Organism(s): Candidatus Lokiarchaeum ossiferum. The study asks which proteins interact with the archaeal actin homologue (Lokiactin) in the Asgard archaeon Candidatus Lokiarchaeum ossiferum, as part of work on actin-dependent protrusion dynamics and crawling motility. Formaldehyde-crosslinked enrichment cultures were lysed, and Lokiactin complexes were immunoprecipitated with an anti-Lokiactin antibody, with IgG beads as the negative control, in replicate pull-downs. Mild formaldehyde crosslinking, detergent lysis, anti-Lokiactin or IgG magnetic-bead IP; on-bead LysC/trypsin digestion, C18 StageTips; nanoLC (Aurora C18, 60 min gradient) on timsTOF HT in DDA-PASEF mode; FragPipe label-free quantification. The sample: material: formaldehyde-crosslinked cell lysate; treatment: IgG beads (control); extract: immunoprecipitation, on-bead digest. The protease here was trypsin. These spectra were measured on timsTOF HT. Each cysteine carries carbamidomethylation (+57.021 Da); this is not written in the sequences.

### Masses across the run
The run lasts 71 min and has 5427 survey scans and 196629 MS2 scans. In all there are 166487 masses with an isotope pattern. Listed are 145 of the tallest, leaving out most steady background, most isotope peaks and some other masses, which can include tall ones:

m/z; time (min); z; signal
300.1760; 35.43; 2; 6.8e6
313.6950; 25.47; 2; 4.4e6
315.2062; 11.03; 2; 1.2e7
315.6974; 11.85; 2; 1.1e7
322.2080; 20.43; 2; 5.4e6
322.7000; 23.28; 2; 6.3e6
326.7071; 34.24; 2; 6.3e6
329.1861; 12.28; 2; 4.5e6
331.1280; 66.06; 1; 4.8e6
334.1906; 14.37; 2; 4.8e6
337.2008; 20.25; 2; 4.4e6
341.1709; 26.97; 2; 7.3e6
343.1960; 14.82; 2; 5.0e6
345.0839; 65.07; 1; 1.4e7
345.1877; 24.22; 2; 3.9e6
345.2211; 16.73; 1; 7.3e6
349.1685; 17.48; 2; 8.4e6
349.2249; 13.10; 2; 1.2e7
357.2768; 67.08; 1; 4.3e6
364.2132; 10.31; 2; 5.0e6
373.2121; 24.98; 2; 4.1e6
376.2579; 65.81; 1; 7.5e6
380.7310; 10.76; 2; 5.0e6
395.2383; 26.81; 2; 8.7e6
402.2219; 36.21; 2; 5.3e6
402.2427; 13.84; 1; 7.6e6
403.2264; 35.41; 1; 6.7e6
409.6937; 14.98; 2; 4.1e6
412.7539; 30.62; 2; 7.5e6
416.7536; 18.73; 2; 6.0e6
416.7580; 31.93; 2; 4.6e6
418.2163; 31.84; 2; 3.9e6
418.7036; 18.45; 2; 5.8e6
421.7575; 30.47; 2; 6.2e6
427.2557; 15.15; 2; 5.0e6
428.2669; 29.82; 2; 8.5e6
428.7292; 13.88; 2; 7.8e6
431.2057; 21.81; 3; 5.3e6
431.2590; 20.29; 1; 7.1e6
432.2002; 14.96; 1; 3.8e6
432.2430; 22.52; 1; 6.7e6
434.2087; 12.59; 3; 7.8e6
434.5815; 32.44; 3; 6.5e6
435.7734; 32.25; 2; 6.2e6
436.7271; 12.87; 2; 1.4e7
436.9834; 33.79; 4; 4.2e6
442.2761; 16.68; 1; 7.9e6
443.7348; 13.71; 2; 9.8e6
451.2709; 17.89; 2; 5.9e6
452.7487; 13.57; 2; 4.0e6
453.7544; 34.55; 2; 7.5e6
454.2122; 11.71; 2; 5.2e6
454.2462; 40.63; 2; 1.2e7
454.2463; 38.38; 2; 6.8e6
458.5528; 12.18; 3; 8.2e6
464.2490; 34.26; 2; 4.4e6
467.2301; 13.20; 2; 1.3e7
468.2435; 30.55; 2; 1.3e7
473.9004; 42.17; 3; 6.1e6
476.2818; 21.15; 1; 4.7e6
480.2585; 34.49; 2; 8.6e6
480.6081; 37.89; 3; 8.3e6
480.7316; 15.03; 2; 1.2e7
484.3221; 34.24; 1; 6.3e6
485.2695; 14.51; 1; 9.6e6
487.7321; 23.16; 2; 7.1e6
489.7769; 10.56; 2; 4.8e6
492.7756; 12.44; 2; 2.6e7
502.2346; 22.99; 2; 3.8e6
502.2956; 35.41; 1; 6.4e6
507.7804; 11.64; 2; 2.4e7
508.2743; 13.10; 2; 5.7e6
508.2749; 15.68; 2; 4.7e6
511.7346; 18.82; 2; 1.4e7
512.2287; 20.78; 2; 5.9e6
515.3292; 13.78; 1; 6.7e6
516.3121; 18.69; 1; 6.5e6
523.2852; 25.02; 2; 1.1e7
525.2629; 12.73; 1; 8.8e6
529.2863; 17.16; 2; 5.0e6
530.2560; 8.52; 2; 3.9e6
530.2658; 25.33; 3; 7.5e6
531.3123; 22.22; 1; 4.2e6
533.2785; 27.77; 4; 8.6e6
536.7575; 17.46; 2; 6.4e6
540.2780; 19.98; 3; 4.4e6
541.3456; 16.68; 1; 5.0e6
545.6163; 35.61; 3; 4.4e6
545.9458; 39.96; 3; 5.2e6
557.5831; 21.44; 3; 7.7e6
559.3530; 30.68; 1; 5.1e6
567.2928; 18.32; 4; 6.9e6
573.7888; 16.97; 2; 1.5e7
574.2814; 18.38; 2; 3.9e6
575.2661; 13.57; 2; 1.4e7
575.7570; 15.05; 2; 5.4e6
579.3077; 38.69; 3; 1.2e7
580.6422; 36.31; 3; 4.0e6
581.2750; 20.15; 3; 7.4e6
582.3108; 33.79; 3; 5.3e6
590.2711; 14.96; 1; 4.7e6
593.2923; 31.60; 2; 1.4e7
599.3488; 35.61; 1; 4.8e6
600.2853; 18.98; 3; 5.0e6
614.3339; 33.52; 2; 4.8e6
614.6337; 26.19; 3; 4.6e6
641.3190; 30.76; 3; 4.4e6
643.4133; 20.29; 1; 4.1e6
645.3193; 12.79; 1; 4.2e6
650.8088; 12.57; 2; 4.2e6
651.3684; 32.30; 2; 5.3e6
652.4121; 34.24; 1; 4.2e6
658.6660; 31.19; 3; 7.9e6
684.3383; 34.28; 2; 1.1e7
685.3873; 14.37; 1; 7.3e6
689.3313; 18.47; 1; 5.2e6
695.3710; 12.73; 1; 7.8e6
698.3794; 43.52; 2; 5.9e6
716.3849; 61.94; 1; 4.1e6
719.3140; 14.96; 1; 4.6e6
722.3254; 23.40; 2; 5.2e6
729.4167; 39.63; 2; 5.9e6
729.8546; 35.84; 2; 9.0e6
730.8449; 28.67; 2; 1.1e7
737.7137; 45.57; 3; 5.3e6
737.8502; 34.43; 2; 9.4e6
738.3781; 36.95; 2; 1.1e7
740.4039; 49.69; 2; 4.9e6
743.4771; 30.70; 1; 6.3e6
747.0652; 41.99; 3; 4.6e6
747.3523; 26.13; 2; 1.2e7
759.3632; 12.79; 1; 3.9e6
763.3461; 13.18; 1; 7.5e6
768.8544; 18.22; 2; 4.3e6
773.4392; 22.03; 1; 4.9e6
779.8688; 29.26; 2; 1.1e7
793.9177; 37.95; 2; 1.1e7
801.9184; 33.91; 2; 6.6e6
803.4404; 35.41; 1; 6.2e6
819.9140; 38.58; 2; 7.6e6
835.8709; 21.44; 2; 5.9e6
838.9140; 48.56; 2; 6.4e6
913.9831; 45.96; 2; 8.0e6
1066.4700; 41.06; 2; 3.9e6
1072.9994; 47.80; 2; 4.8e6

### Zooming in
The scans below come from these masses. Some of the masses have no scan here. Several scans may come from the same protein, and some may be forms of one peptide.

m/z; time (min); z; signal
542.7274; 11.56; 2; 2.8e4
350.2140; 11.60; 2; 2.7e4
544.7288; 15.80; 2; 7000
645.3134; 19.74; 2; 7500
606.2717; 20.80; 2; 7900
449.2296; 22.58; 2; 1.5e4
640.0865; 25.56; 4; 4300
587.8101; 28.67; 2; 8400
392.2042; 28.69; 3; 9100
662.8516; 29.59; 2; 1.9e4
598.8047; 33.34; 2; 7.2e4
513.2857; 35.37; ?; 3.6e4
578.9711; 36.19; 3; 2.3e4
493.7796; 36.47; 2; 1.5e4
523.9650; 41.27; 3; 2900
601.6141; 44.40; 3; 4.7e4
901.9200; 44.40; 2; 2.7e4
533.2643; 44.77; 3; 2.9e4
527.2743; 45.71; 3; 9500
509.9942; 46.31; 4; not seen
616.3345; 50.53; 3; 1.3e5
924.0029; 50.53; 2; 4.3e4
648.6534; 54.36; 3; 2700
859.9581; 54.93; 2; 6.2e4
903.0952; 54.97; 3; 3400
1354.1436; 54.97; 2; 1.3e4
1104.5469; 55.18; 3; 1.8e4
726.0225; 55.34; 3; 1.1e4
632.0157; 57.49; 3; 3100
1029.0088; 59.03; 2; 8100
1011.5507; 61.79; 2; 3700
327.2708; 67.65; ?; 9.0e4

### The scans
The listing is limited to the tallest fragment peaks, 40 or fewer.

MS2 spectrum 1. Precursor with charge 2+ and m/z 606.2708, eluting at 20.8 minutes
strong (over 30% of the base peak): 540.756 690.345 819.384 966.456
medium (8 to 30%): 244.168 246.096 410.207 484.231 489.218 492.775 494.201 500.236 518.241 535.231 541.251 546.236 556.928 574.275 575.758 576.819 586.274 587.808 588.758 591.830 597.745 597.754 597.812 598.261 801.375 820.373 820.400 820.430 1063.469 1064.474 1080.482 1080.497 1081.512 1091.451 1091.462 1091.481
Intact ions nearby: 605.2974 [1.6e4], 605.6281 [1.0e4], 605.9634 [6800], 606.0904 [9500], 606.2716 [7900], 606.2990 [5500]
Labelled peaks:
| m/z | ion |
|---|---|
| 690.345 | y5 |
| 819.384 | y6 +E |
| 966.456 | y7 +F |
| 1080.497 | y8 +N |
| 540.756 | y8^2 |
| 801.375 | y6-H2O |
| 1063.469 | y8-NH3 |
| 597.754 | prec-NH3^2 |
| 1064.474 | y8-NH3 13C |
Top hit: MNFEEEREK, high
Source protein: Pyridoxamine 5'-phosphate oxidase N-terminal domain-containing protein (NEF87_000884, A0ABY6HPV0)

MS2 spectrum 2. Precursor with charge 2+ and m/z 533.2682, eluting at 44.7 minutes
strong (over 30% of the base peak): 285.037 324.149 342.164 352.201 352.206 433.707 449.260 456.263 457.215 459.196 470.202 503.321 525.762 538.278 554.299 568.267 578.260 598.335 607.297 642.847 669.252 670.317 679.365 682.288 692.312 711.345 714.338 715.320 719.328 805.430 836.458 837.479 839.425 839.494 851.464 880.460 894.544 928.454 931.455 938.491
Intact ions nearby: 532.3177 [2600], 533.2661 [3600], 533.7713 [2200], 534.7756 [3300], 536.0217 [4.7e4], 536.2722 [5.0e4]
Labelled peaks:
| m/z | ion |
|---|---|
| 928.454 | y7 |
| 324.149 | b2 +HW |
| 715.320 | b5 +YLD |
Top hit: HWYLDFGK, fairly high
Source protein: Methionine--tRNA ligase (metG, A0ABY6HJV0)

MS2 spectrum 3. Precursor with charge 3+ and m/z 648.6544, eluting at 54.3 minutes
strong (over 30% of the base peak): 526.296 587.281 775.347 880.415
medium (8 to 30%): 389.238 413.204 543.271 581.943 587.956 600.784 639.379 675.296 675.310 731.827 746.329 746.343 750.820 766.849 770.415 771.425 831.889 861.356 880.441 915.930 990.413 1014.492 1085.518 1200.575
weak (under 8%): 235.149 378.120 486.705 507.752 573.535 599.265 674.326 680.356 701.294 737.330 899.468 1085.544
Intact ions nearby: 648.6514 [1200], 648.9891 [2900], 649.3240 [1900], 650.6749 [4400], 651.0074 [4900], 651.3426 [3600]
Labelled peaks:
| m/z | ion |
|---|---|
| 389.238 | y3 +EIK |
| 526.296 | y4 +H |
| 639.379 | y5 +L |
| 770.415 | y6 +M |
| 899.468 | y7 +E |
| 1014.492 | y8 +D |
| 507.752 | y8^2 |
| 1085.518 | y9 +A |
| 543.271 | y9^2 |
| 1200.575 | y10 +D |
| 600.784 | y10^2 |
| 674.326 | y11^2 +F |
| 731.827 | y12^2 +D |
| 775.347 | y13^2 +S |
| 831.889 | y14^2 +I |
| 880.415 | y15^2 +P |
| 587.281 | y15^3 |
| 915.930 | y16^2 +A |
| 413.204 | int(PISD) |
| 675.296 | int(PISDFD) |
Top hit: IAPISDFDADEMLHEIK, high
Source protein: Acetate--CoA ligase [ADP-forming] I subunit beta (NEF87_001575, A0ABY6HPF0)

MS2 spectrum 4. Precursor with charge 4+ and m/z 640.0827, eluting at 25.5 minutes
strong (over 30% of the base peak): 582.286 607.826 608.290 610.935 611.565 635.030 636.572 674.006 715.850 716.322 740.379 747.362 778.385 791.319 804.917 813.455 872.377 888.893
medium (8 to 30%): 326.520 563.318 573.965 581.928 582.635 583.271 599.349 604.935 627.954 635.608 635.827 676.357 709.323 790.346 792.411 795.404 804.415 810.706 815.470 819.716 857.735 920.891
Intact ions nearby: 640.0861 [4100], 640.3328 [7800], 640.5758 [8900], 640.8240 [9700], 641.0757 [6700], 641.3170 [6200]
Labelled peaks: nothing assigned
Top hit: no peptide assigned

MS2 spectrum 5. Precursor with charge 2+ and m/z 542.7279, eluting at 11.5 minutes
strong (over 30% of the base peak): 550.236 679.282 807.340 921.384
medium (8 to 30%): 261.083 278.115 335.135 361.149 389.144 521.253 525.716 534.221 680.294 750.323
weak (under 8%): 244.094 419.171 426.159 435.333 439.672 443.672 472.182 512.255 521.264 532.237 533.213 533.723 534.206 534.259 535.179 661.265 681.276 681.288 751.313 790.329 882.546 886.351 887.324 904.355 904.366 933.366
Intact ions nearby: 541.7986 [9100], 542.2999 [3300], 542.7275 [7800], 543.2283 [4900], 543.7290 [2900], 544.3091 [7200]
Labelled peaks:
| m/z | ion |
|---|---|
| 550.236 | y4 |
| 679.282 | y5 +E |
| 750.323 | y6 +A |
| 807.340 | y7 +G |
| 921.384 | y8 +N |
| 278.115 | b2 +YN |
| 335.135 | b3 +G |
| 419.171 | y3-NH3 |
| 533.213 | y4-NH3 |
| 661.265 | y5-H2O |
| 904.355 | y8-NH3 |
| 261.083 | b2-NH3 |
| 389.144 | b4-NH3 |
| 533.723 | prec-H2O^2 |
| 244.094 | int(EN) |
Top hit: YNGAENTCR, high
Source protein: Solute-binding protein family 5 domain-containing protein (NEF87_002286, A0ABY6HR69)

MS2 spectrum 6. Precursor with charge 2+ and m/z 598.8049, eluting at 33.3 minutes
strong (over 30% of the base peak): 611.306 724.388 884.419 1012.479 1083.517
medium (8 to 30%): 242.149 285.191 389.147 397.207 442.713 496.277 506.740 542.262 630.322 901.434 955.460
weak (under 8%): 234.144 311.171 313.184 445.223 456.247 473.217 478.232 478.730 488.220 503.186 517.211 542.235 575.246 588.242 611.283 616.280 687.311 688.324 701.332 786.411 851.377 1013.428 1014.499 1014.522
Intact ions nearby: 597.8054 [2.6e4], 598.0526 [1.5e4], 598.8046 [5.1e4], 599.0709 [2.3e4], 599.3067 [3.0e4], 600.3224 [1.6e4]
Labelled peaks:
| m/z | ion |
|---|---|
| 234.144 | y2 +SK |
| 397.207 | y3 +Y |
| 496.277 | y4 +V |
| 611.306 | y5 +D |
| 724.388 | y6 +I |
| 884.419 | y7 +C |
| 442.713 | y7^2 |
| 955.460 | y8 +A |
| 478.232 | y8^2 |
| 1012.479 | y9 +G |
| 506.740 | y9^2 |
| 1083.517 | y10 +A |
| 542.262 | y10^2 |
| 242.149 | b3 +IAG |
| 313.184 | b4 +A |
| 473.217 | b5 +C |
| 701.332 | b7 +ID |
| 285.191 | a4 |
| 445.223 | a5 |
| 389.147 | int(CID) |
| 488.220 | int(CIDV) |
Top hit: IAGACIDVYSK, high
Source protein: Glyoxylate reductase (NEF87_002044, A0ABY6HQJ2)

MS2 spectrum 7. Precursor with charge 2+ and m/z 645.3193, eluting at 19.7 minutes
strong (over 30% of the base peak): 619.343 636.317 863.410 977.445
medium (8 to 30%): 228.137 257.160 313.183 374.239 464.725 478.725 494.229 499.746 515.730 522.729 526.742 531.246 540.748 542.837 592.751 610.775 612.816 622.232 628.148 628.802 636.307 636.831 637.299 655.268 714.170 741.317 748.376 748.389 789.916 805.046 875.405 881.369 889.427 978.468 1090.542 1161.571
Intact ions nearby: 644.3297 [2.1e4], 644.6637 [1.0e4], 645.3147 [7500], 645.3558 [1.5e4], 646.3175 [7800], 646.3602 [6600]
Labelled peaks:
| m/z | ion |
|---|---|
| 374.239 | y3 +VQK |
| 619.343 | y6 +SSA |
| 748.389 | y7 +E |
| 863.410 | y8 +D |
| 977.445 | y9 +N |
| 1090.542 | y10 +L |
| 1161.571 | y11 +A |
| 313.183 | b3 +QAL |
| 257.160 | y2-H2O |
| 741.317 | b7-NH3 |
| 636.317 | prec-H2O^2 |
Top hit: QALNDESSAVQK, high
Source protein: TIR domain-containing protein (NEF87_000500, A0ABY6HL17)

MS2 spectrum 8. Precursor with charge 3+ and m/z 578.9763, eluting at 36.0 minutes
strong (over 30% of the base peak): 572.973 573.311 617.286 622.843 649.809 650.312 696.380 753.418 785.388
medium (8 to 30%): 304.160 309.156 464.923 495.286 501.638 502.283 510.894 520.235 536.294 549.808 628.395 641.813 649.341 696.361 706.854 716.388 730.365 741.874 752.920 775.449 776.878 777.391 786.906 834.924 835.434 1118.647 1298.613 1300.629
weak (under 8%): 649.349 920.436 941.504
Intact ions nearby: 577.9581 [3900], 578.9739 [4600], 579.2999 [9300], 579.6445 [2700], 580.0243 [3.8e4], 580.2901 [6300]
Labelled peaks:
| m/z | ion |
|---|---|
| 304.160 | y2 +ER |
| 520.235 | y4 +TD |
| 617.286 | y5 +P |
| 941.504 | y8 +PVK |
| 622.843 | y10^2 +FR |
| 696.380 | y11^2 +F |
| 752.920 | y12^2 +I |
| 502.283 | y12^3 |
| 1118.647 | b9 |
| 716.388 | b12^2 +PTD |
| 777.391 | b6-NH3 |
| 572.973 | prec-H2O^3 |
| 573.311 | prec-NH3^3 |
| 753.418 | y12^2 13C |
Top hit: ETIFFRPVKPTDER, high
Source protein: Butyrate:acetyl-CoA coenzyme A-transferase (NEF87_002311, A0ABY6HRH6)

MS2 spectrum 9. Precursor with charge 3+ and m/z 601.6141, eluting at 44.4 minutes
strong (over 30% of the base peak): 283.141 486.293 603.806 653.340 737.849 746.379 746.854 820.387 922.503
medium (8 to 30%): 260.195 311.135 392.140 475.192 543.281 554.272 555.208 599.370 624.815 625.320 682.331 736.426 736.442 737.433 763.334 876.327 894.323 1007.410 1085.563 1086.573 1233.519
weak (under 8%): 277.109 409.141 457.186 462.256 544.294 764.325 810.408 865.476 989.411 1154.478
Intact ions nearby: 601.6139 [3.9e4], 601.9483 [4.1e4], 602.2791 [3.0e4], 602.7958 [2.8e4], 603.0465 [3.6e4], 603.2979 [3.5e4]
Labelled peaks:
| m/z | ion |
|---|---|
| 260.195 | y2 +IK |
| 486.293 | y4 +PE |
| 599.370 | y5 +I |
| 736.442 | y6 +H |
| 865.476 | y7 +E |
| 922.503 | y8 +G |
| 1085.563 | y9 +Y |
| 543.281 | y9^2 |
| 624.815 | y10^2 +Y |
| 682.331 | y11^2 +D |
| 746.854 | y12^2 +E |
| 820.387 | y13^2 +F |
| 311.135 | b2 +YF |
| 555.208 | b4 +ED |
| 737.849 | y12-H2O^2 |
| 283.141 | a2 |
| 625.320 | y10^2 13C |
| 1086.573 | y9 13C |
Top hit: YFEDYYGEHIPEIK, high
Source protein: Solute-binding protein family 5 domain-containing protein (NEF87_002286, A0ABY6HR69)

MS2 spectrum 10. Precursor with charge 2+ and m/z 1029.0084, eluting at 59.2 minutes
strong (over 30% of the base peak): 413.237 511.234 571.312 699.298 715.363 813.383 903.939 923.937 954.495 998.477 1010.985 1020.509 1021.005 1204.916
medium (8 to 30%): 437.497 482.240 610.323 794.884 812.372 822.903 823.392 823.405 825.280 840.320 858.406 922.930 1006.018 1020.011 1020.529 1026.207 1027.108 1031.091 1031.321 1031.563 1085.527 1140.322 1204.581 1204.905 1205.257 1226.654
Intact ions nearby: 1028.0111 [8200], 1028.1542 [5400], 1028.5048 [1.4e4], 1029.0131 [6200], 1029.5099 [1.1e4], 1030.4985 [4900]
Labelled peaks:
| m/z | ion |
|---|---|
| 511.234 | y4 |
| 699.298 | y6 +GM |
| 812.372 | y7 +L |
| 998.477 | y9 +SV |
| 1085.527 | y10 +S |
| 822.903 | y17^2 |
| 858.406 | y18^2 +A |
| 922.930 | y19^2 +E |
| 413.237 | b4 |
| 571.312 | b6 +GT |
| 715.363 | b8 +GS |
| 610.323 | b7-H2O |
| 954.495 | b11-H2O |
| 1020.011 | prec-H2O^2 |
| 1020.509 | prec-NH3^2 |
| 823.405 | y17^2 13C |
| 1021.005 | prec-NH3^2 13C |
Top hit: VIEAGTGSGTVSSVLGMFCGK, high
Source protein: tRNA (adenine(58)-N(1))-methyltransferase catalytic subunit TRM61 C-terminal domain-containing protein (NEF87_004049, A0ABY6HYX8)

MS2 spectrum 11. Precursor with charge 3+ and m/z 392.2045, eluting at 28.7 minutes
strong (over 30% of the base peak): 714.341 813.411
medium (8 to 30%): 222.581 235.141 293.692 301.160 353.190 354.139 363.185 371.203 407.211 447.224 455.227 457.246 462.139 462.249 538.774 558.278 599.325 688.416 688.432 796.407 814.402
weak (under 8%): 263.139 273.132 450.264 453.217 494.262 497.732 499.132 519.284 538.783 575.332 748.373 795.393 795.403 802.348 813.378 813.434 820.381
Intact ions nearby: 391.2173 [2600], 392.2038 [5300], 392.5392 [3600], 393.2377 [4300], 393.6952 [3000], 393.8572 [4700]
Labelled peaks:
| m/z | ion |
|---|---|
| 371.203 | y3 +HSK |
| 714.341 | y6 +DDL |
| 813.411 | y7 +V |
| 407.211 | y7^2 |
| 263.139 | b2 +VY |
| 353.190 | y3-H2O |
| 795.403 | y7-H2O |
| 235.141 | a2 |
Top hit: VYVVDDLHSK, fairly high
Source protein: Phospholipase D-like domain-containing protein (NEF87_000212, A0ABY6HNF3)

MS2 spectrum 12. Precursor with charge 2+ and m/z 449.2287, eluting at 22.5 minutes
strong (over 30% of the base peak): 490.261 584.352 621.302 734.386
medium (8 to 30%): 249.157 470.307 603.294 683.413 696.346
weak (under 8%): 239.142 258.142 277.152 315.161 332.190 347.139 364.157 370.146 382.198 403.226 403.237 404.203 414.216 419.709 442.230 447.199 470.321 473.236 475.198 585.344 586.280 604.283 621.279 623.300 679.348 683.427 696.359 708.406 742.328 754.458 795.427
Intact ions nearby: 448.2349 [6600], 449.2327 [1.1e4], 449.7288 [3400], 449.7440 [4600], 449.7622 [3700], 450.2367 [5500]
Labelled peaks:
| m/z | ion |
|---|---|
| 332.190 | y3 +GQK |
| 403.226 | y4 +A |
| 490.261 | y5 +S |
| 621.302 | y6 +M |
| 734.386 | y7 +L |
| 277.152 | b2 +YL |
| 258.142 | y2-NH3 |
| 315.161 | y3-NH3 |
| 473.236 | y5-NH3 |
| 603.294 | y6-H2O |
| 604.283 | y6-NH3 |
| 249.157 | a2 |
| 347.139 | int(MSAG) |
Top hit: YLMSAGQK, high
Source protein: Phospholipase D-like domain-containing protein (NEF87_000212, A0ABY6HNF3)

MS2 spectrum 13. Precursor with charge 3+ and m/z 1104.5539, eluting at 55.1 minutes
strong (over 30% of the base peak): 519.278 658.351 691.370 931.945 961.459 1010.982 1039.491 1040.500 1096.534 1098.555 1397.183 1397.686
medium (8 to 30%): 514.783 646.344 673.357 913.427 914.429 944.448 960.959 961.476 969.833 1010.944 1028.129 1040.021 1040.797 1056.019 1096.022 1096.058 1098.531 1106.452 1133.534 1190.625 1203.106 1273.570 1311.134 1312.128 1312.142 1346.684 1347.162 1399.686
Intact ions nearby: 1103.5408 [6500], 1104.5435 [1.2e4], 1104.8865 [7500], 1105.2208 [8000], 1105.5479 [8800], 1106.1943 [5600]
Labelled peaks:
| m/z | ion |
|---|---|
| 931.945 | y15^2 |
| 1010.982 | y17^2 +TG |
| 1039.491 | y18^2 +G |
| 1096.022 | y19^2 +I |
| 1203.106 | y21^2 +TL |
| 1311.134 | y23^2 +TD |
| 1397.183 | y25^2 +TA |
| 519.278 | b4 |
| 691.370 | b6 +TA |
| 673.357 | b6-H2O |
| 1098.555 | prec-H2O^3 |
| 1397.686 | y25^2 13C |
Top hit: EYLITATDTLIGTGPYYQESNSDRLTVYK, fairly high
Source protein: Solute-binding protein family 5 domain-containing protein (NEF87_002286, A0ABY6HR69)

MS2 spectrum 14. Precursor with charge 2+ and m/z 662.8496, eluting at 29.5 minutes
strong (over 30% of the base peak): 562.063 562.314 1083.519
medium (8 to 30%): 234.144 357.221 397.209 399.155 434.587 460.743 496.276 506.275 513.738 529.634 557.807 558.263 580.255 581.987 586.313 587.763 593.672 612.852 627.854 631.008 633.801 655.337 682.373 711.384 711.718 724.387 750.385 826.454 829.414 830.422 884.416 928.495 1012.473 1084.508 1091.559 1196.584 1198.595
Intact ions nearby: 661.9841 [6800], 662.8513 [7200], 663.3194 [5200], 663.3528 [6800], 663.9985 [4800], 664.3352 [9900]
Against scan 6, the neutral mass is about 128.09 Da heavier. Recurring here: scan 6's y2, y3, y4, y6, y7, y9 and y10. Shifted by that mass: that scan's b7 to 829.414 (b8 here).
Labelled peaks:
| m/z | ion |
|---|---|
| 234.144 | y2 +SK |
| 397.209 | y3 +Y |
| 496.276 | y4 +V |
| 724.387 | y6 +ID |
| 884.416 | y7 +C |
| 1012.473 | y9 +GA |
| 1083.519 | y10 +A |
| 1196.584 | y11 +I |
| 829.414 | b8 |
| 928.495 | b9 +V |
| 1091.559 | b10 +Y |
Top hit: KIAGACIDVYSK, high
Source protein: Glyoxylate reductase (NEF87_002044, A0ABY6HQJ2)

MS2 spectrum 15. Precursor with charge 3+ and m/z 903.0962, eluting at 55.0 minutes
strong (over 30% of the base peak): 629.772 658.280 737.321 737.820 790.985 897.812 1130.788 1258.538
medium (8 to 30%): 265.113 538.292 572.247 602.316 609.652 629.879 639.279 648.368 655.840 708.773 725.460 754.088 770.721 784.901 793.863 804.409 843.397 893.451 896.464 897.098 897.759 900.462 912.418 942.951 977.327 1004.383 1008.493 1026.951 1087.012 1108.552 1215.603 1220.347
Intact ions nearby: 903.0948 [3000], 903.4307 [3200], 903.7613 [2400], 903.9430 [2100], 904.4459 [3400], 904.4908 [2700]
Labelled peaks:
| m/z | ion |
|---|---|
| 1258.538 | y10 |
| 629.772 | y10^2 |
| 658.280 | y11^2 +G |
| 737.321 | y13^2 +GT |
| 793.863 | y14^2 +I |
| 1008.493 | b9 |
| 572.247 | y9-H2O^2 |
| 602.316 | b5-H2O |
| 897.098 | prec-H2O^3 |
| 737.820 | y13^2 13C |
Top hit: EYLITATDTLIGTGPYYQESNSDR, low
Source protein: Solute-binding protein family 5 domain-containing protein (NEF87_002286, A0ABY6HR69), if the peptide is right

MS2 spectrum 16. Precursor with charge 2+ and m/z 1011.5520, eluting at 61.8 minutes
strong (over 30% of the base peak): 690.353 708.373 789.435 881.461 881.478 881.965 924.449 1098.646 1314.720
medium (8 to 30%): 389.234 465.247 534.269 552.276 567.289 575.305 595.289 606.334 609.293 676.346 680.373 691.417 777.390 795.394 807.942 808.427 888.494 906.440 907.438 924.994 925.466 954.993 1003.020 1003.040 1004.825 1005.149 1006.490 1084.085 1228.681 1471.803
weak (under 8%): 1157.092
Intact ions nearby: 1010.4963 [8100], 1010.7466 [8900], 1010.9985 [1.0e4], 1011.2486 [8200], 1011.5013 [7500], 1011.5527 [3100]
Labelled peaks:
| m/z | ion |
|---|---|
| 389.234 | y3 +LEK |
| 575.305 | y5 +GE |
| 676.346 | y6 +T |
| 789.435 | y7 +L |
| 888.494 | y8 +V |
| 1098.646 | y10 +PL |
| 1314.720 | y12 +SE |
| 807.942 | y16^2 |
| 881.461 | y17^2 +F |
| 954.993 | y18^2 +F |
| 465.247 | b4 |
| 552.276 | b5 +S |
| 609.293 | b6 +G |
| 708.373 | b7 +V |
| 795.394 | b8 +S |
| 924.449 | b9 +E |
| 534.269 | b5-H2O |
| 690.353 | b7-H2O |
| 777.390 | b8-H2O |
| 906.440 | b9-H2O |
| 680.373 | a7 |
| 1003.020 | prec-NH3^2 |
| 881.965 | y17^2 13C |
Top hit: IFFGSGVSEPLVLTGELEK, high
Source protein: Butyrate:acetyl-CoA coenzyme A-transferase (NEF87_002311, A0ABY6HRH6)

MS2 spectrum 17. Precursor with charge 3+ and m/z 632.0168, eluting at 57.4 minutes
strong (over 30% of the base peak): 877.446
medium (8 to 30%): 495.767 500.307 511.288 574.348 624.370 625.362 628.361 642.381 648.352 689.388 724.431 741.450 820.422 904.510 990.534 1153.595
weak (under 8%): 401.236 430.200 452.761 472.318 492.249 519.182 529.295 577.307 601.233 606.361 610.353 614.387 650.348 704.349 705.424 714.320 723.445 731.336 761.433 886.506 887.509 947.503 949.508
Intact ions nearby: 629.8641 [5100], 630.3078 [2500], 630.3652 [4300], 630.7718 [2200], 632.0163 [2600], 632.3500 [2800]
Labelled peaks:
| m/z | ion |
|---|---|
| 574.348 | y5 |
| 689.388 | y6 +D |
| 820.422 | y7 +M |
| 877.446 | y8 +G |
| 990.534 | y9 +L |
| 495.767 | y9^2 |
| 1153.595 | y10 +Y |
| 577.307 | y10^2 |
| 529.295 | b5 |
| 642.381 | b6 +I |
| 741.450 | b7 +V |
| 904.510 | b8 +Y |
| 511.288 | b5-H2O |
| 624.370 | b6-H2O |
| 625.362 | b6-NH3 |
| 723.445 | b7-H2O |
| 724.431 | b7-NH3 |
| 886.506 | b8-H2O |
| 614.387 | a6 |
| 401.236 | int(STVI) |
Top hit: LQSTVIVYLGMDNTVIK, high
Source protein: Solute-binding protein family 5 domain-containing protein (NEF87_002286, A0ABY6HR69)

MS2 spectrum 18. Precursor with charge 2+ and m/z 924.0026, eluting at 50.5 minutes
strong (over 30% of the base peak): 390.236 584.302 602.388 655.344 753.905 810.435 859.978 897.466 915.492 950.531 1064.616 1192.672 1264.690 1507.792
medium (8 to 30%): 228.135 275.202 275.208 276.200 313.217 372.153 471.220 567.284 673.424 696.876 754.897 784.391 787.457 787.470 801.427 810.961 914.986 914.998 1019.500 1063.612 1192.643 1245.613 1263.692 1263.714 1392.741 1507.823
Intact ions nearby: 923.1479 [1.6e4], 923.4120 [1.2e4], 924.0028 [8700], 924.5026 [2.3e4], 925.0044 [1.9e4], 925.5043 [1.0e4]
Labelled peaks:
| m/z | ion |
|---|---|
| 275.208 | y2 +KK |
| 390.236 | y3 +D |
| 602.388 | y5 +LV |
| 673.424 | y6 +A |
| 787.470 | y7 +N |
| 950.531 | y8 +Y |
| 1063.612 | y9 +L |
| 1192.643 | y10 +E |
| 1263.692 | y11 +A |
| 1392.741 | y12 +E |
| 696.876 | y12^2 |
| 753.905 | y13^2 +N |
| 810.435 | y14^2 +I |
| 859.978 | y15^2 +V |
| 228.135 | b3 +GAV |
| 584.302 | b6 +INE |
| 655.344 | b7 +A |
| 784.391 | b8 +E |
| 897.466 | b9 +L |
| 1245.613 | b12 +YNA |
| 801.427 | y14-H2O^2 |
| 567.284 | b6-NH3 |
| 914.998 | prec-H2O^2 |
| 915.492 | prec-NH3^2 |
| 1264.690 | y11 13C |
Top hit: GAVINEAELYNALVDKK, high
Source protein: Glyoxylate reductase (NEF87_002044, A0ABY6HQJ2)

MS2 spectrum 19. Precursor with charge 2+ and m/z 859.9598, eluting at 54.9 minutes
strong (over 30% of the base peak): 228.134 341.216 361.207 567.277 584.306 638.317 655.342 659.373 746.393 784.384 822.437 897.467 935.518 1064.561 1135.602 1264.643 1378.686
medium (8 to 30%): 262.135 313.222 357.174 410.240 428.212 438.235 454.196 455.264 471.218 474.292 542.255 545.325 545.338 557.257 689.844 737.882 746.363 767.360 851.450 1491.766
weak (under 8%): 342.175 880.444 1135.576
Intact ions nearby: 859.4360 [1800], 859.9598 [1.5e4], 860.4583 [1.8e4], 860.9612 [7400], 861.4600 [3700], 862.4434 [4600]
Relative to scan 18, the neutral mass is about 128.09 Da lighter. Recurring here: scan 18's b3, b6, b7, b8 and b9. Moved by the same mass: scan 18's y5 to 474.292 (y4 here), y7 to 659.373 (y6 here), y8 to 822.437 (y7 here), y9 to 935.518 (y8 here), y10 to 1064.561 (y9 here).
Labelled peaks:
| m/z | ion |
|---|---|
| 262.135 | y2 +DK |
| 361.207 | y3 +V |
| 474.292 | y4 +L |
| 545.325 | y5 +A |
| 659.373 | y6 +N |
| 822.437 | y7 +Y |
| 935.518 | y8 +L |
| 1064.561 | y9 +E |
| 1135.602 | y10 +A |
| 1264.643 | y11 +E |
| 1378.686 | y12 +N |
| 689.844 | y12^2 |
| 1491.766 | y13 +I |
| 746.393 | y13^2 |
| 228.134 | b3 +GAV |
| 341.216 | b4 +I |
| 455.264 | b5 +N |
| 584.306 | b6 +E |
| 655.342 | b7 +A |
| 784.384 | b8 +E |
| 897.467 | b9 +L |
| 737.882 | y13-NH3^2 |
| 438.235 | b5-NH3 |
| 567.277 | b6-NH3 |
| 638.317 | b7-NH3 |
| 767.360 | b8-NH3 |
| 880.444 | b9-NH3 |
| 313.222 | a4 |
| 851.450 | prec-NH3^2 |
| 357.174 | int(INE) |
| 428.212 | int(INEA) |
Top hit: GAVINEAELYNALVDK, high
Source protein: Glyoxylate reductase (NEF87_002044, A0ABY6HQJ2)

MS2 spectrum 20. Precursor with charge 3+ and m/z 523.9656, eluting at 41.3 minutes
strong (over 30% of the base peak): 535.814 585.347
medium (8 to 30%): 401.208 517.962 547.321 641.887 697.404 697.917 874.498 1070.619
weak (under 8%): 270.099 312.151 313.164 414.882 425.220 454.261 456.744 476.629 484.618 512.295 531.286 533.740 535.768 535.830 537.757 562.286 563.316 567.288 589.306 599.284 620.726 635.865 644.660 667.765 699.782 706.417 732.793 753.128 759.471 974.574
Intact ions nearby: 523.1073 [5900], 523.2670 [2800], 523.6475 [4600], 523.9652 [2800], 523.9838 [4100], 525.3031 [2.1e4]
Labelled peaks:
| m/z | ion |
|---|---|
| 547.321 | y5 |
| 759.471 | y7 +LV |
| 874.498 | y8 +D |
| 1070.619 | y10 +PV |
| 535.814 | y10^2 |
| 585.347 | y11^2 +V |
| 641.887 | y12^2 +I |
| 706.417 | y13^2 +E |
| 401.208 | b4 |
| 697.404 | y13-H2O^2 |
| 517.962 | prec-H2O^3 |
Top hit: GTEIVPVDLVQGSKK, high
Source protein: Pyrophosphate--fructose 6-phosphate 1-phosphotransferase (NEF87_002428, A0ABY6HS17)

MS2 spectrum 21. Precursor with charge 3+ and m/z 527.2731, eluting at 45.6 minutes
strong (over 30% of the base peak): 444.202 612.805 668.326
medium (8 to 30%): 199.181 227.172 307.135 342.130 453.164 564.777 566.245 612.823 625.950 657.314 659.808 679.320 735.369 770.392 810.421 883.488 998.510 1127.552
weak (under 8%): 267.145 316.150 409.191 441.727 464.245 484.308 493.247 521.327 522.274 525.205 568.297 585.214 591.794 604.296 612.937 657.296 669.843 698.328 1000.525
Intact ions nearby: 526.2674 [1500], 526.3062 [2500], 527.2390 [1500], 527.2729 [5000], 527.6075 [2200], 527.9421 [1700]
Labelled peaks:
| m/z | ion |
|---|---|
| 444.202 | y3 +HCK |
| 657.314 | y5 +NV |
| 770.392 | y6 +I |
| 883.488 | y7 +L |
| 998.510 | y8 +D |
| 1127.552 | y9 +E |
| 612.805 | y10^2 +P |
| 227.172 | b2 +LL |
| 810.421 | b7 |
| 604.296 | y10-NH3^2 |
| 668.326 | y11-H2O^2 |
| 679.320 | b6-H2O |
| 199.181 | a2 |
| 342.130 | int(PED) |
| 568.297 | int(PEDLI) |
Top hit: LLEPEDLINVHCK, high
Source protein: Methionine--tRNA ligase (metG, A0ABY6HJV0)

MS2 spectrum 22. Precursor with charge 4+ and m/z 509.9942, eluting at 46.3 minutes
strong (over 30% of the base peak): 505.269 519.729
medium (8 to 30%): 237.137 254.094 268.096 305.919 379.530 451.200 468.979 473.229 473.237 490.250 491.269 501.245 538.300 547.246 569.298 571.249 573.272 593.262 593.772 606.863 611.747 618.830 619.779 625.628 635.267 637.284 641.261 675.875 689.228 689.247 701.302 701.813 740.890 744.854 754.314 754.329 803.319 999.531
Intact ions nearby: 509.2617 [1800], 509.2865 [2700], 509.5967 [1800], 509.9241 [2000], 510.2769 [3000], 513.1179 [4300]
Labelled peaks:
| m/z | ion |
|---|---|
| 505.269 | y4 |
| 999.531 | y8 |
| 379.530 | y9^3 +H |
| 473.229 | y15^4 |
| 689.228 | b5 |
| 451.200 | b7^2 +IV |
| 519.729 | b8^2 +H |
| 593.262 | b9^2 +F |
| 491.269 | y8-H2O^2 |
| 701.302 | b11-H2O^2 |
Top hit: FHDCEIVHFFSLSDRK, fairly high
Source protein: Butyrate:acetyl-CoA coenzyme A-transferase (NEF87_002311, A0ABY6HRH6)

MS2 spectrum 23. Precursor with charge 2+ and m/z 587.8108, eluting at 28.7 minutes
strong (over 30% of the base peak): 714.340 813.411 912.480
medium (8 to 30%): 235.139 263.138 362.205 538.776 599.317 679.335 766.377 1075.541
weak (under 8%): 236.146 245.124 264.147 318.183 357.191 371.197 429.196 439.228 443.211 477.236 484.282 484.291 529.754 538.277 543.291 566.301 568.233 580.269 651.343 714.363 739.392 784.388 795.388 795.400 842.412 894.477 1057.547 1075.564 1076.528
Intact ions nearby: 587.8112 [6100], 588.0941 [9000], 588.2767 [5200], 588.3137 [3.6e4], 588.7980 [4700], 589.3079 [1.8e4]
Same neutral mass as scan 11, at another charge and at about the same time. The peaks in common include that scan's b2, y3, y6 and y7.
Labelled peaks:
| m/z | ion |
|---|---|
| 371.197 | y3 +HSK |
| 484.291 | y4 +L |
| 599.317 | y5 +D |
| 714.340 | y6 +D |
| 813.411 | y7 +V |
| 912.480 | y8 +V |
| 1075.541 | y9 +Y |
| 538.277 | y9^2 |
| 263.138 | b2 +VY |
| 362.205 | b3 +V |
| 795.400 | y7-H2O |
| 894.477 | y8-H2O |
| 1057.547 | y9-H2O |
| 529.754 | y9-NH3^2 |
| 245.124 | b2-H2O |
| 235.139 | a2 |
| 429.196 | int(VVDD) |
| 443.211 | int(VDDL) |
| 477.236 | int(YVVD) |
Top hit: VYVVDDLHSK, high
Source protein: Phospholipase D-like domain-containing protein (NEF87_000212, A0ABY6HNF3)

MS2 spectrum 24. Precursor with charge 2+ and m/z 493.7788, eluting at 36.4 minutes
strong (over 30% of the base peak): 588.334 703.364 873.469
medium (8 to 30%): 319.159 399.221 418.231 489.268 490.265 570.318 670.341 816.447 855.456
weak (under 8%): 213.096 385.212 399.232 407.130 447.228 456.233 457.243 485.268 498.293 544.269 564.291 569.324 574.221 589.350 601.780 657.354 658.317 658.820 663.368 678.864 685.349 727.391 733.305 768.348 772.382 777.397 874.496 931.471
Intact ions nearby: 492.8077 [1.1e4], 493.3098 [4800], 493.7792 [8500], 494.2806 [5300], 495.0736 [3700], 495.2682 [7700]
Labelled peaks:
| m/z | ion |
|---|---|
| 319.159 | y3 +N(deam)GK |
| 418.231 | y4 +V |
| 489.268 | y5 +A |
| 588.334 | y6 +V |
| 703.364 | y7 +D |
| 816.447 | y8 +I |
| 873.469 | y9 +G |
| 399.221 | b4 |
| 498.293 | b5 +V |
| 569.324 | b6 +A |
| 685.349 | y7-H2O |
| 855.456 | y9-H2O |
| 485.268 | prec-NH3^2 |
| 385.212 | int(GIDV) |
Top hit: IGIDVAVN(deam)GK, fairly high
Source protein: Solute-binding protein family 5 domain-containing protein (NEF87_002286, A0ABY6HR69)

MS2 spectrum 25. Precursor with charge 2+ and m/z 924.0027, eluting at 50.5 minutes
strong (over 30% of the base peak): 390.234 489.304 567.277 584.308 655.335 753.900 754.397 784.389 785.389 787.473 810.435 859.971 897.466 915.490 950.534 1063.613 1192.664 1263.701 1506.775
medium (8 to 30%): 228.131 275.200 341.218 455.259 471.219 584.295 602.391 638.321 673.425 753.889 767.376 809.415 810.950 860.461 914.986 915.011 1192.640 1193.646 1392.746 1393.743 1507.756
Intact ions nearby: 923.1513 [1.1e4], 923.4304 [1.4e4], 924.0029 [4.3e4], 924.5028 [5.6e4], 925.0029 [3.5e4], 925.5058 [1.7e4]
Same precursor as scan 18 and at about the same time. Shared peaks include scan 18's y8, y9, y10, y11, y12, y13^2, y14^2 and y15^2.
Labelled peaks:
| m/z | ion |
|---|---|
| 390.234 | y3 +DKK |
| 489.304 | y4 +V |
| 602.391 | y5 +L |
| 673.425 | y6 +A |
| 787.473 | y7 +N |
| 950.534 | y8 +Y |
| 1063.613 | y9 +L |
| 1192.664 | y10 +E |
| 1263.701 | y11 +A |
| 1392.746 | y12 +E |
| 1506.775 | y13 +N |
| 753.889 | y13^2 |
| 810.435 | y14^2 +I |
| 859.971 | y15^2 +V |
| 228.131 | b3 +GAV |
| 341.218 | b4 +I |
| 455.259 | b5 +N |
| 584.308 | b6 +E |
| 655.335 | b7 +A |
| 784.389 | b8 +E |
| 897.466 | b9 +L |
| 567.277 | b6-NH3 |
| 638.321 | b7-NH3 |
| 914.986 | prec-H2O^2 |
| 915.490 | prec-NH3^2 |
| 1393.743 | y12 13C |
Top hit: GAVINEAELYNALVDKK, high
Source protein: Glyoxylate reductase (NEF87_002044, A0ABY6HQJ2)

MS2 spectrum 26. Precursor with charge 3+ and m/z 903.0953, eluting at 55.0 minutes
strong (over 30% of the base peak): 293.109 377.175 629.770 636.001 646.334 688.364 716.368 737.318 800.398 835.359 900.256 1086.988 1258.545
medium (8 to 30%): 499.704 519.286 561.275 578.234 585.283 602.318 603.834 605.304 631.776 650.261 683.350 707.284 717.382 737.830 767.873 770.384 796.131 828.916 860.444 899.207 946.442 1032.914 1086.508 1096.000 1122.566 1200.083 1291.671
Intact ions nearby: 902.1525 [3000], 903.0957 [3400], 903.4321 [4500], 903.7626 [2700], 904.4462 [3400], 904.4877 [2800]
Relative to scan 13, the neutral mass is about 604.38 Da lighter. Shared peaks include that scan's b4. Shifted by that mass, divided by the ion's charge: that scan's y15^2 to 629.770 (y10^2 here), y18^2 to 737.318 (y13^2 here).
Labelled peaks:
| m/z | ion |
|---|---|
| 377.175 | y3 +SDR |
| 707.284 | y6 +ESN |
| 835.359 | y7 +Q |
| 499.704 | y8^2 +Y |
| 1258.545 | y10 +PY |
| 629.770 | y10^2 |
| 737.318 | y13^2 +GTG |
| 293.109 | b2 +EY |
| 519.286 | b4 +LI |
| 1291.671 | b12 |
| 1086.508 | y20-NH3^2 |
| 602.318 | b5-H2O |
Top hit: EYLITATDTLIGTGPYYQESNSDR, fairly high
Source protein: Solute-binding protein family 5 domain-containing protein (NEF87_002286, A0ABY6HR69)

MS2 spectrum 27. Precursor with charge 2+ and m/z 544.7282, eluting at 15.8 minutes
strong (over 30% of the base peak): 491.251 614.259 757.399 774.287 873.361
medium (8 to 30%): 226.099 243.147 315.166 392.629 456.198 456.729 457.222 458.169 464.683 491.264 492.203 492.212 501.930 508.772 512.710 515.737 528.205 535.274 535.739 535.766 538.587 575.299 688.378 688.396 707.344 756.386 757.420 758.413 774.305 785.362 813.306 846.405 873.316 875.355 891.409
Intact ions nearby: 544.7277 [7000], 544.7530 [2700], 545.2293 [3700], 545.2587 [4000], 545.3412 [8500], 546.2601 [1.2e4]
Labelled peaks:
| m/z | ion |
|---|---|
| 614.259 | y5 |
| 774.287 | y6 +C |
| 873.361 | y7 +V |
| 315.166 | b3 +SQV |
| 492.203 | y8-H2O^2 |
| 458.169 | b4-NH3 |
Top hit: SQVCSYCGK, fairly high
Source protein: Zinc-ribbon domain-containing protein (NEF87_001693, A0ABY6HQ00)

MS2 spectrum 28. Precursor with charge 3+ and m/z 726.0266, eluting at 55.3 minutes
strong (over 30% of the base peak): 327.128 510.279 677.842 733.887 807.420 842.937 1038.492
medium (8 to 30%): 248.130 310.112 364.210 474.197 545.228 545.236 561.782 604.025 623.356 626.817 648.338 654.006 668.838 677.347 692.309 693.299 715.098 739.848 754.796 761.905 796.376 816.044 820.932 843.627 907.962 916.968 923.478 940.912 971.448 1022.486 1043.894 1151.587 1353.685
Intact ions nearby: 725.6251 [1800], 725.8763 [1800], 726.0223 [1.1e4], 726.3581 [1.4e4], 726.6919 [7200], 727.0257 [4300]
Labelled peaks:
| m/z | ion |
|---|---|
| 510.279 | y4 |
| 623.356 | y5 +L |
| 923.478 | y8 +ENG |
| 1038.492 | y9 +D |
| 1151.587 | y10 +L |
| 626.817 | y11^2 +T |
| 1353.685 | y12 +T |
| 677.347 | y12^2 |
| 733.887 | y13^2 +L |
| 807.420 | y14^2 +F |
| 842.937 | y15^2 +A |
| 654.006 | y17^3 +QF |
| 668.838 | y12-NH3^2 |
| 907.962 | y16-NH3^2 |
| 327.128 | b3-H2O |
| 474.197 | b4-H2O |
| 545.236 | b5-H2O |
| 692.309 | b6-H2O |
| 693.299 | b6-NH3 |
Top hit: ESQFAFLTTLDENGLPHTR, high
Source protein: Pyridoxamine 5'-phosphate oxidase N-terminal domain-containing protein (NEF87_000884, A0ABY6HPV0)

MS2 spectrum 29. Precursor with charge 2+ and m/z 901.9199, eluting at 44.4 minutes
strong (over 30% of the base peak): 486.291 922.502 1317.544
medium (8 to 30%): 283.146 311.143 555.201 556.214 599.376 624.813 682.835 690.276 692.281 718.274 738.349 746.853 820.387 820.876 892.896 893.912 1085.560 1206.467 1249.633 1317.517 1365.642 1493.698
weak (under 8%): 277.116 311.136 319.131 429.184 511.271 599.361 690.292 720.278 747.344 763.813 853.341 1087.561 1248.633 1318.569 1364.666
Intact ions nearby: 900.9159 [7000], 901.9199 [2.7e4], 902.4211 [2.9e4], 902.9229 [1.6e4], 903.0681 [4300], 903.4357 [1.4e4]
The same neutral mass as scan 9, at another charge and at about the same time. Shared peaks include scan 9's b4, y4, y5, y8, y9, y10^2, y12^2 and y13^2.
Labelled peaks:
| m/z | ion |
|---|---|
| 486.291 | y4 |
| 599.376 | y5 +I |
| 922.502 | y8 +GEH |
| 1085.560 | y9 +Y |
| 1248.633 | y10 +Y |
| 624.813 | y10^2 |
| 746.853 | y12^2 +ED |
| 820.387 | y13^2 +F |
| 311.136 | b2 +YF |
| 555.201 | b4 +ED |
| 718.274 | b5 +Y |
| 1317.544 | b10 |
| 738.349 | y12-NH3^2 |
| 283.146 | a2 |
| 690.276 | a5 |
| 892.896 | prec-H2O^2 |
| 277.116 | int(FE) |
| 1249.633 | y10 13C |
Top hit: YFEDYYGEHIPEIK, high
Source protein: Solute-binding protein family 5 domain-containing protein (NEF87_002286, A0ABY6HR69)

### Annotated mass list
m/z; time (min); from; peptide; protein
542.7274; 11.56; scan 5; YNGAENTCR; Solute-binding protein family 5 domain-containing protein (A0ABY6HR69)
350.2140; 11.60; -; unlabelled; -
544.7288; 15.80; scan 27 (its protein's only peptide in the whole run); SQVCSYCGK; Zinc-ribbon domain-containing protein (A0ABY6HQ00) (rests on one peptide)
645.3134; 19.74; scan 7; QALNDESSAVQK; TIR domain-containing protein (A0ABY6HL17)
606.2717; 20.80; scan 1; MNFEEEREK; Pyridoxamine 5'-phosphate oxidase N-terminal domain-containing protein (A0ABY6HPV0)
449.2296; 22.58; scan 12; YLMSAGQK; Phospholipase D-like domain-containing protein (A0ABY6HNF3)
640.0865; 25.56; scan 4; unlabelled; -
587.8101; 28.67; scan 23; VYVVDDLHSK; Phospholipase D-like domain-containing protein (A0ABY6HNF3)
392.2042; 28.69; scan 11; VYVVDDLHSK; Phospholipase D-like domain-containing protein (A0ABY6HNF3)
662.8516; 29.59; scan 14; KIAGACIDVYSK; Glyoxylate reductase (A0ABY6HQJ2)
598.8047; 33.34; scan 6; IAGACIDVYSK; Glyoxylate reductase (A0ABY6HQJ2)
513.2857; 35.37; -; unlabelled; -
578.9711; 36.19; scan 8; ETIFFRPVKPTDER; Butyrate:acetyl-CoA coenzyme A-transferase (A0ABY6HRH6)
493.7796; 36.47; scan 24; IGIDVAVN(deam)GK; Solute-binding protein family 5 domain-containing protein (A0ABY6HR69)
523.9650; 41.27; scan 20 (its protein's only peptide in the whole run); GTEIVPVDLVQGSKK; Pyrophosphate--fructose 6-phosphate 1-phosphotransferase (A0ABY6HS17) (rests on one peptide)
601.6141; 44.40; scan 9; YFEDYYGEHIPEIK; Solute-binding protein family 5 domain-containing protein (A0ABY6HR69)
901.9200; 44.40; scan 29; YFEDYYGEHIPEIK; Solute-binding protein family 5 domain-containing protein (A0ABY6HR69)
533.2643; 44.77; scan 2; HWYLDFGK; metG
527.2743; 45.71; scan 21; LLEPEDLINVHCK; metG
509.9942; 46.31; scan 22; FHDCEIVHFFSLSDRK; Butyrate:acetyl-CoA coenzyme A-transferase (A0ABY6HRH6)
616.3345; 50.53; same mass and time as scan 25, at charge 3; GAVINEAELYNALVDKK; Glyoxylate reductase (A0ABY6HQJ2)
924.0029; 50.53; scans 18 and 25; GAVINEAELYNALVDKK; Glyoxylate reductase (A0ABY6HQJ2)
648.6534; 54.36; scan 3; IAPISDFDADEMLHEIK; Acetate--CoA ligase [ADP-forming] I subunit beta (A0ABY6HPF0)
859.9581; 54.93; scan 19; GAVINEAELYNALVDK; Glyoxylate reductase (A0ABY6HQJ2)
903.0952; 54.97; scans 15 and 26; EYLITATDTLIGTGPYYQESNSDR; Solute-binding protein family 5 domain-containing protein (A0ABY6HR69)
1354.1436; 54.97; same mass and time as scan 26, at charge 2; EYLITATDTLIGTGPYYQESNSDR; Solute-binding protein family 5 domain-containing protein (A0ABY6HR69)
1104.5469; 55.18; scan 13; EYLITATDTLIGTGPYYQESNSDRLTVYK; Solute-binding protein family 5 domain-containing protein (A0ABY6HR69)
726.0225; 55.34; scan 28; ESQFAFLTTLDENGLPHTR; Pyridoxamine 5'-phosphate oxidase N-terminal domain-containing protein (A0ABY6HPV0)
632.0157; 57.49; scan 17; LQSTVIVYLGMDNTVIK; Solute-binding protein family 5 domain-containing protein (A0ABY6HR69)
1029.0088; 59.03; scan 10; VIEAGTGSGTVSSVLGMFCGK; tRNA (adenine(58)-N(1))-methyltransferase catalytic subunit TRM61 C-terminal domain-containing protein (A0ABY6HYX8)
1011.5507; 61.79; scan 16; IFFGSGVSEPLVLTGELEK; Butyrate:acetyl-CoA coenzyme A-transferase (A0ABY6HRH6)
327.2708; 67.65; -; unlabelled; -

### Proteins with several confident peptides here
- Scans 1 and 28: 2 peptides of Pyridoxamine 5'-phosphate oxidase N-terminal domain-containing protein (NEF87_000884, A0ABY6HPV0). These scans cover residues 1-9 and 20-38 of its 157 residues.
- Scans 2 and 21: 2 peptides of Methionine--tRNA ligase (metG, A0ABY6HJV0). These scans cover residues 166-178 and 191-198 of its 703 residues.
- Scans 5, 9, 13, 17, 24, 26 and 29: 6 peptides of Solute-binding protein family 5 domain-containing protein (NEF87_002286, A0ABY6HR69). These scans cover residues 205-247, 295-311, 427-436 and 535-543 of its 590 residues. Scan 15 may belong here too.
- Scans 6, 14, 18, 19 and 25: 4 peptides of Glyoxylate reductase (NEF87_002044, A0ABY6HQJ2). These scans cover residues 237-264 of its 325 residues.
- Scans 8, 16 and 22: 3 peptides of Butyrate:acetyl-CoA coenzyme A-transferase (NEF87_002311, A0ABY6HRH6). These scans cover residues 33-51, 56-71 and 475-488 of its 644 residues.
- Scans 11, 12 and 23: 2 peptides of Phospholipase D-like domain-containing protein (NEF87_000212, A0ABY6HNF3). These scans cover residues 86-95 and 140-147 of its 301 residues.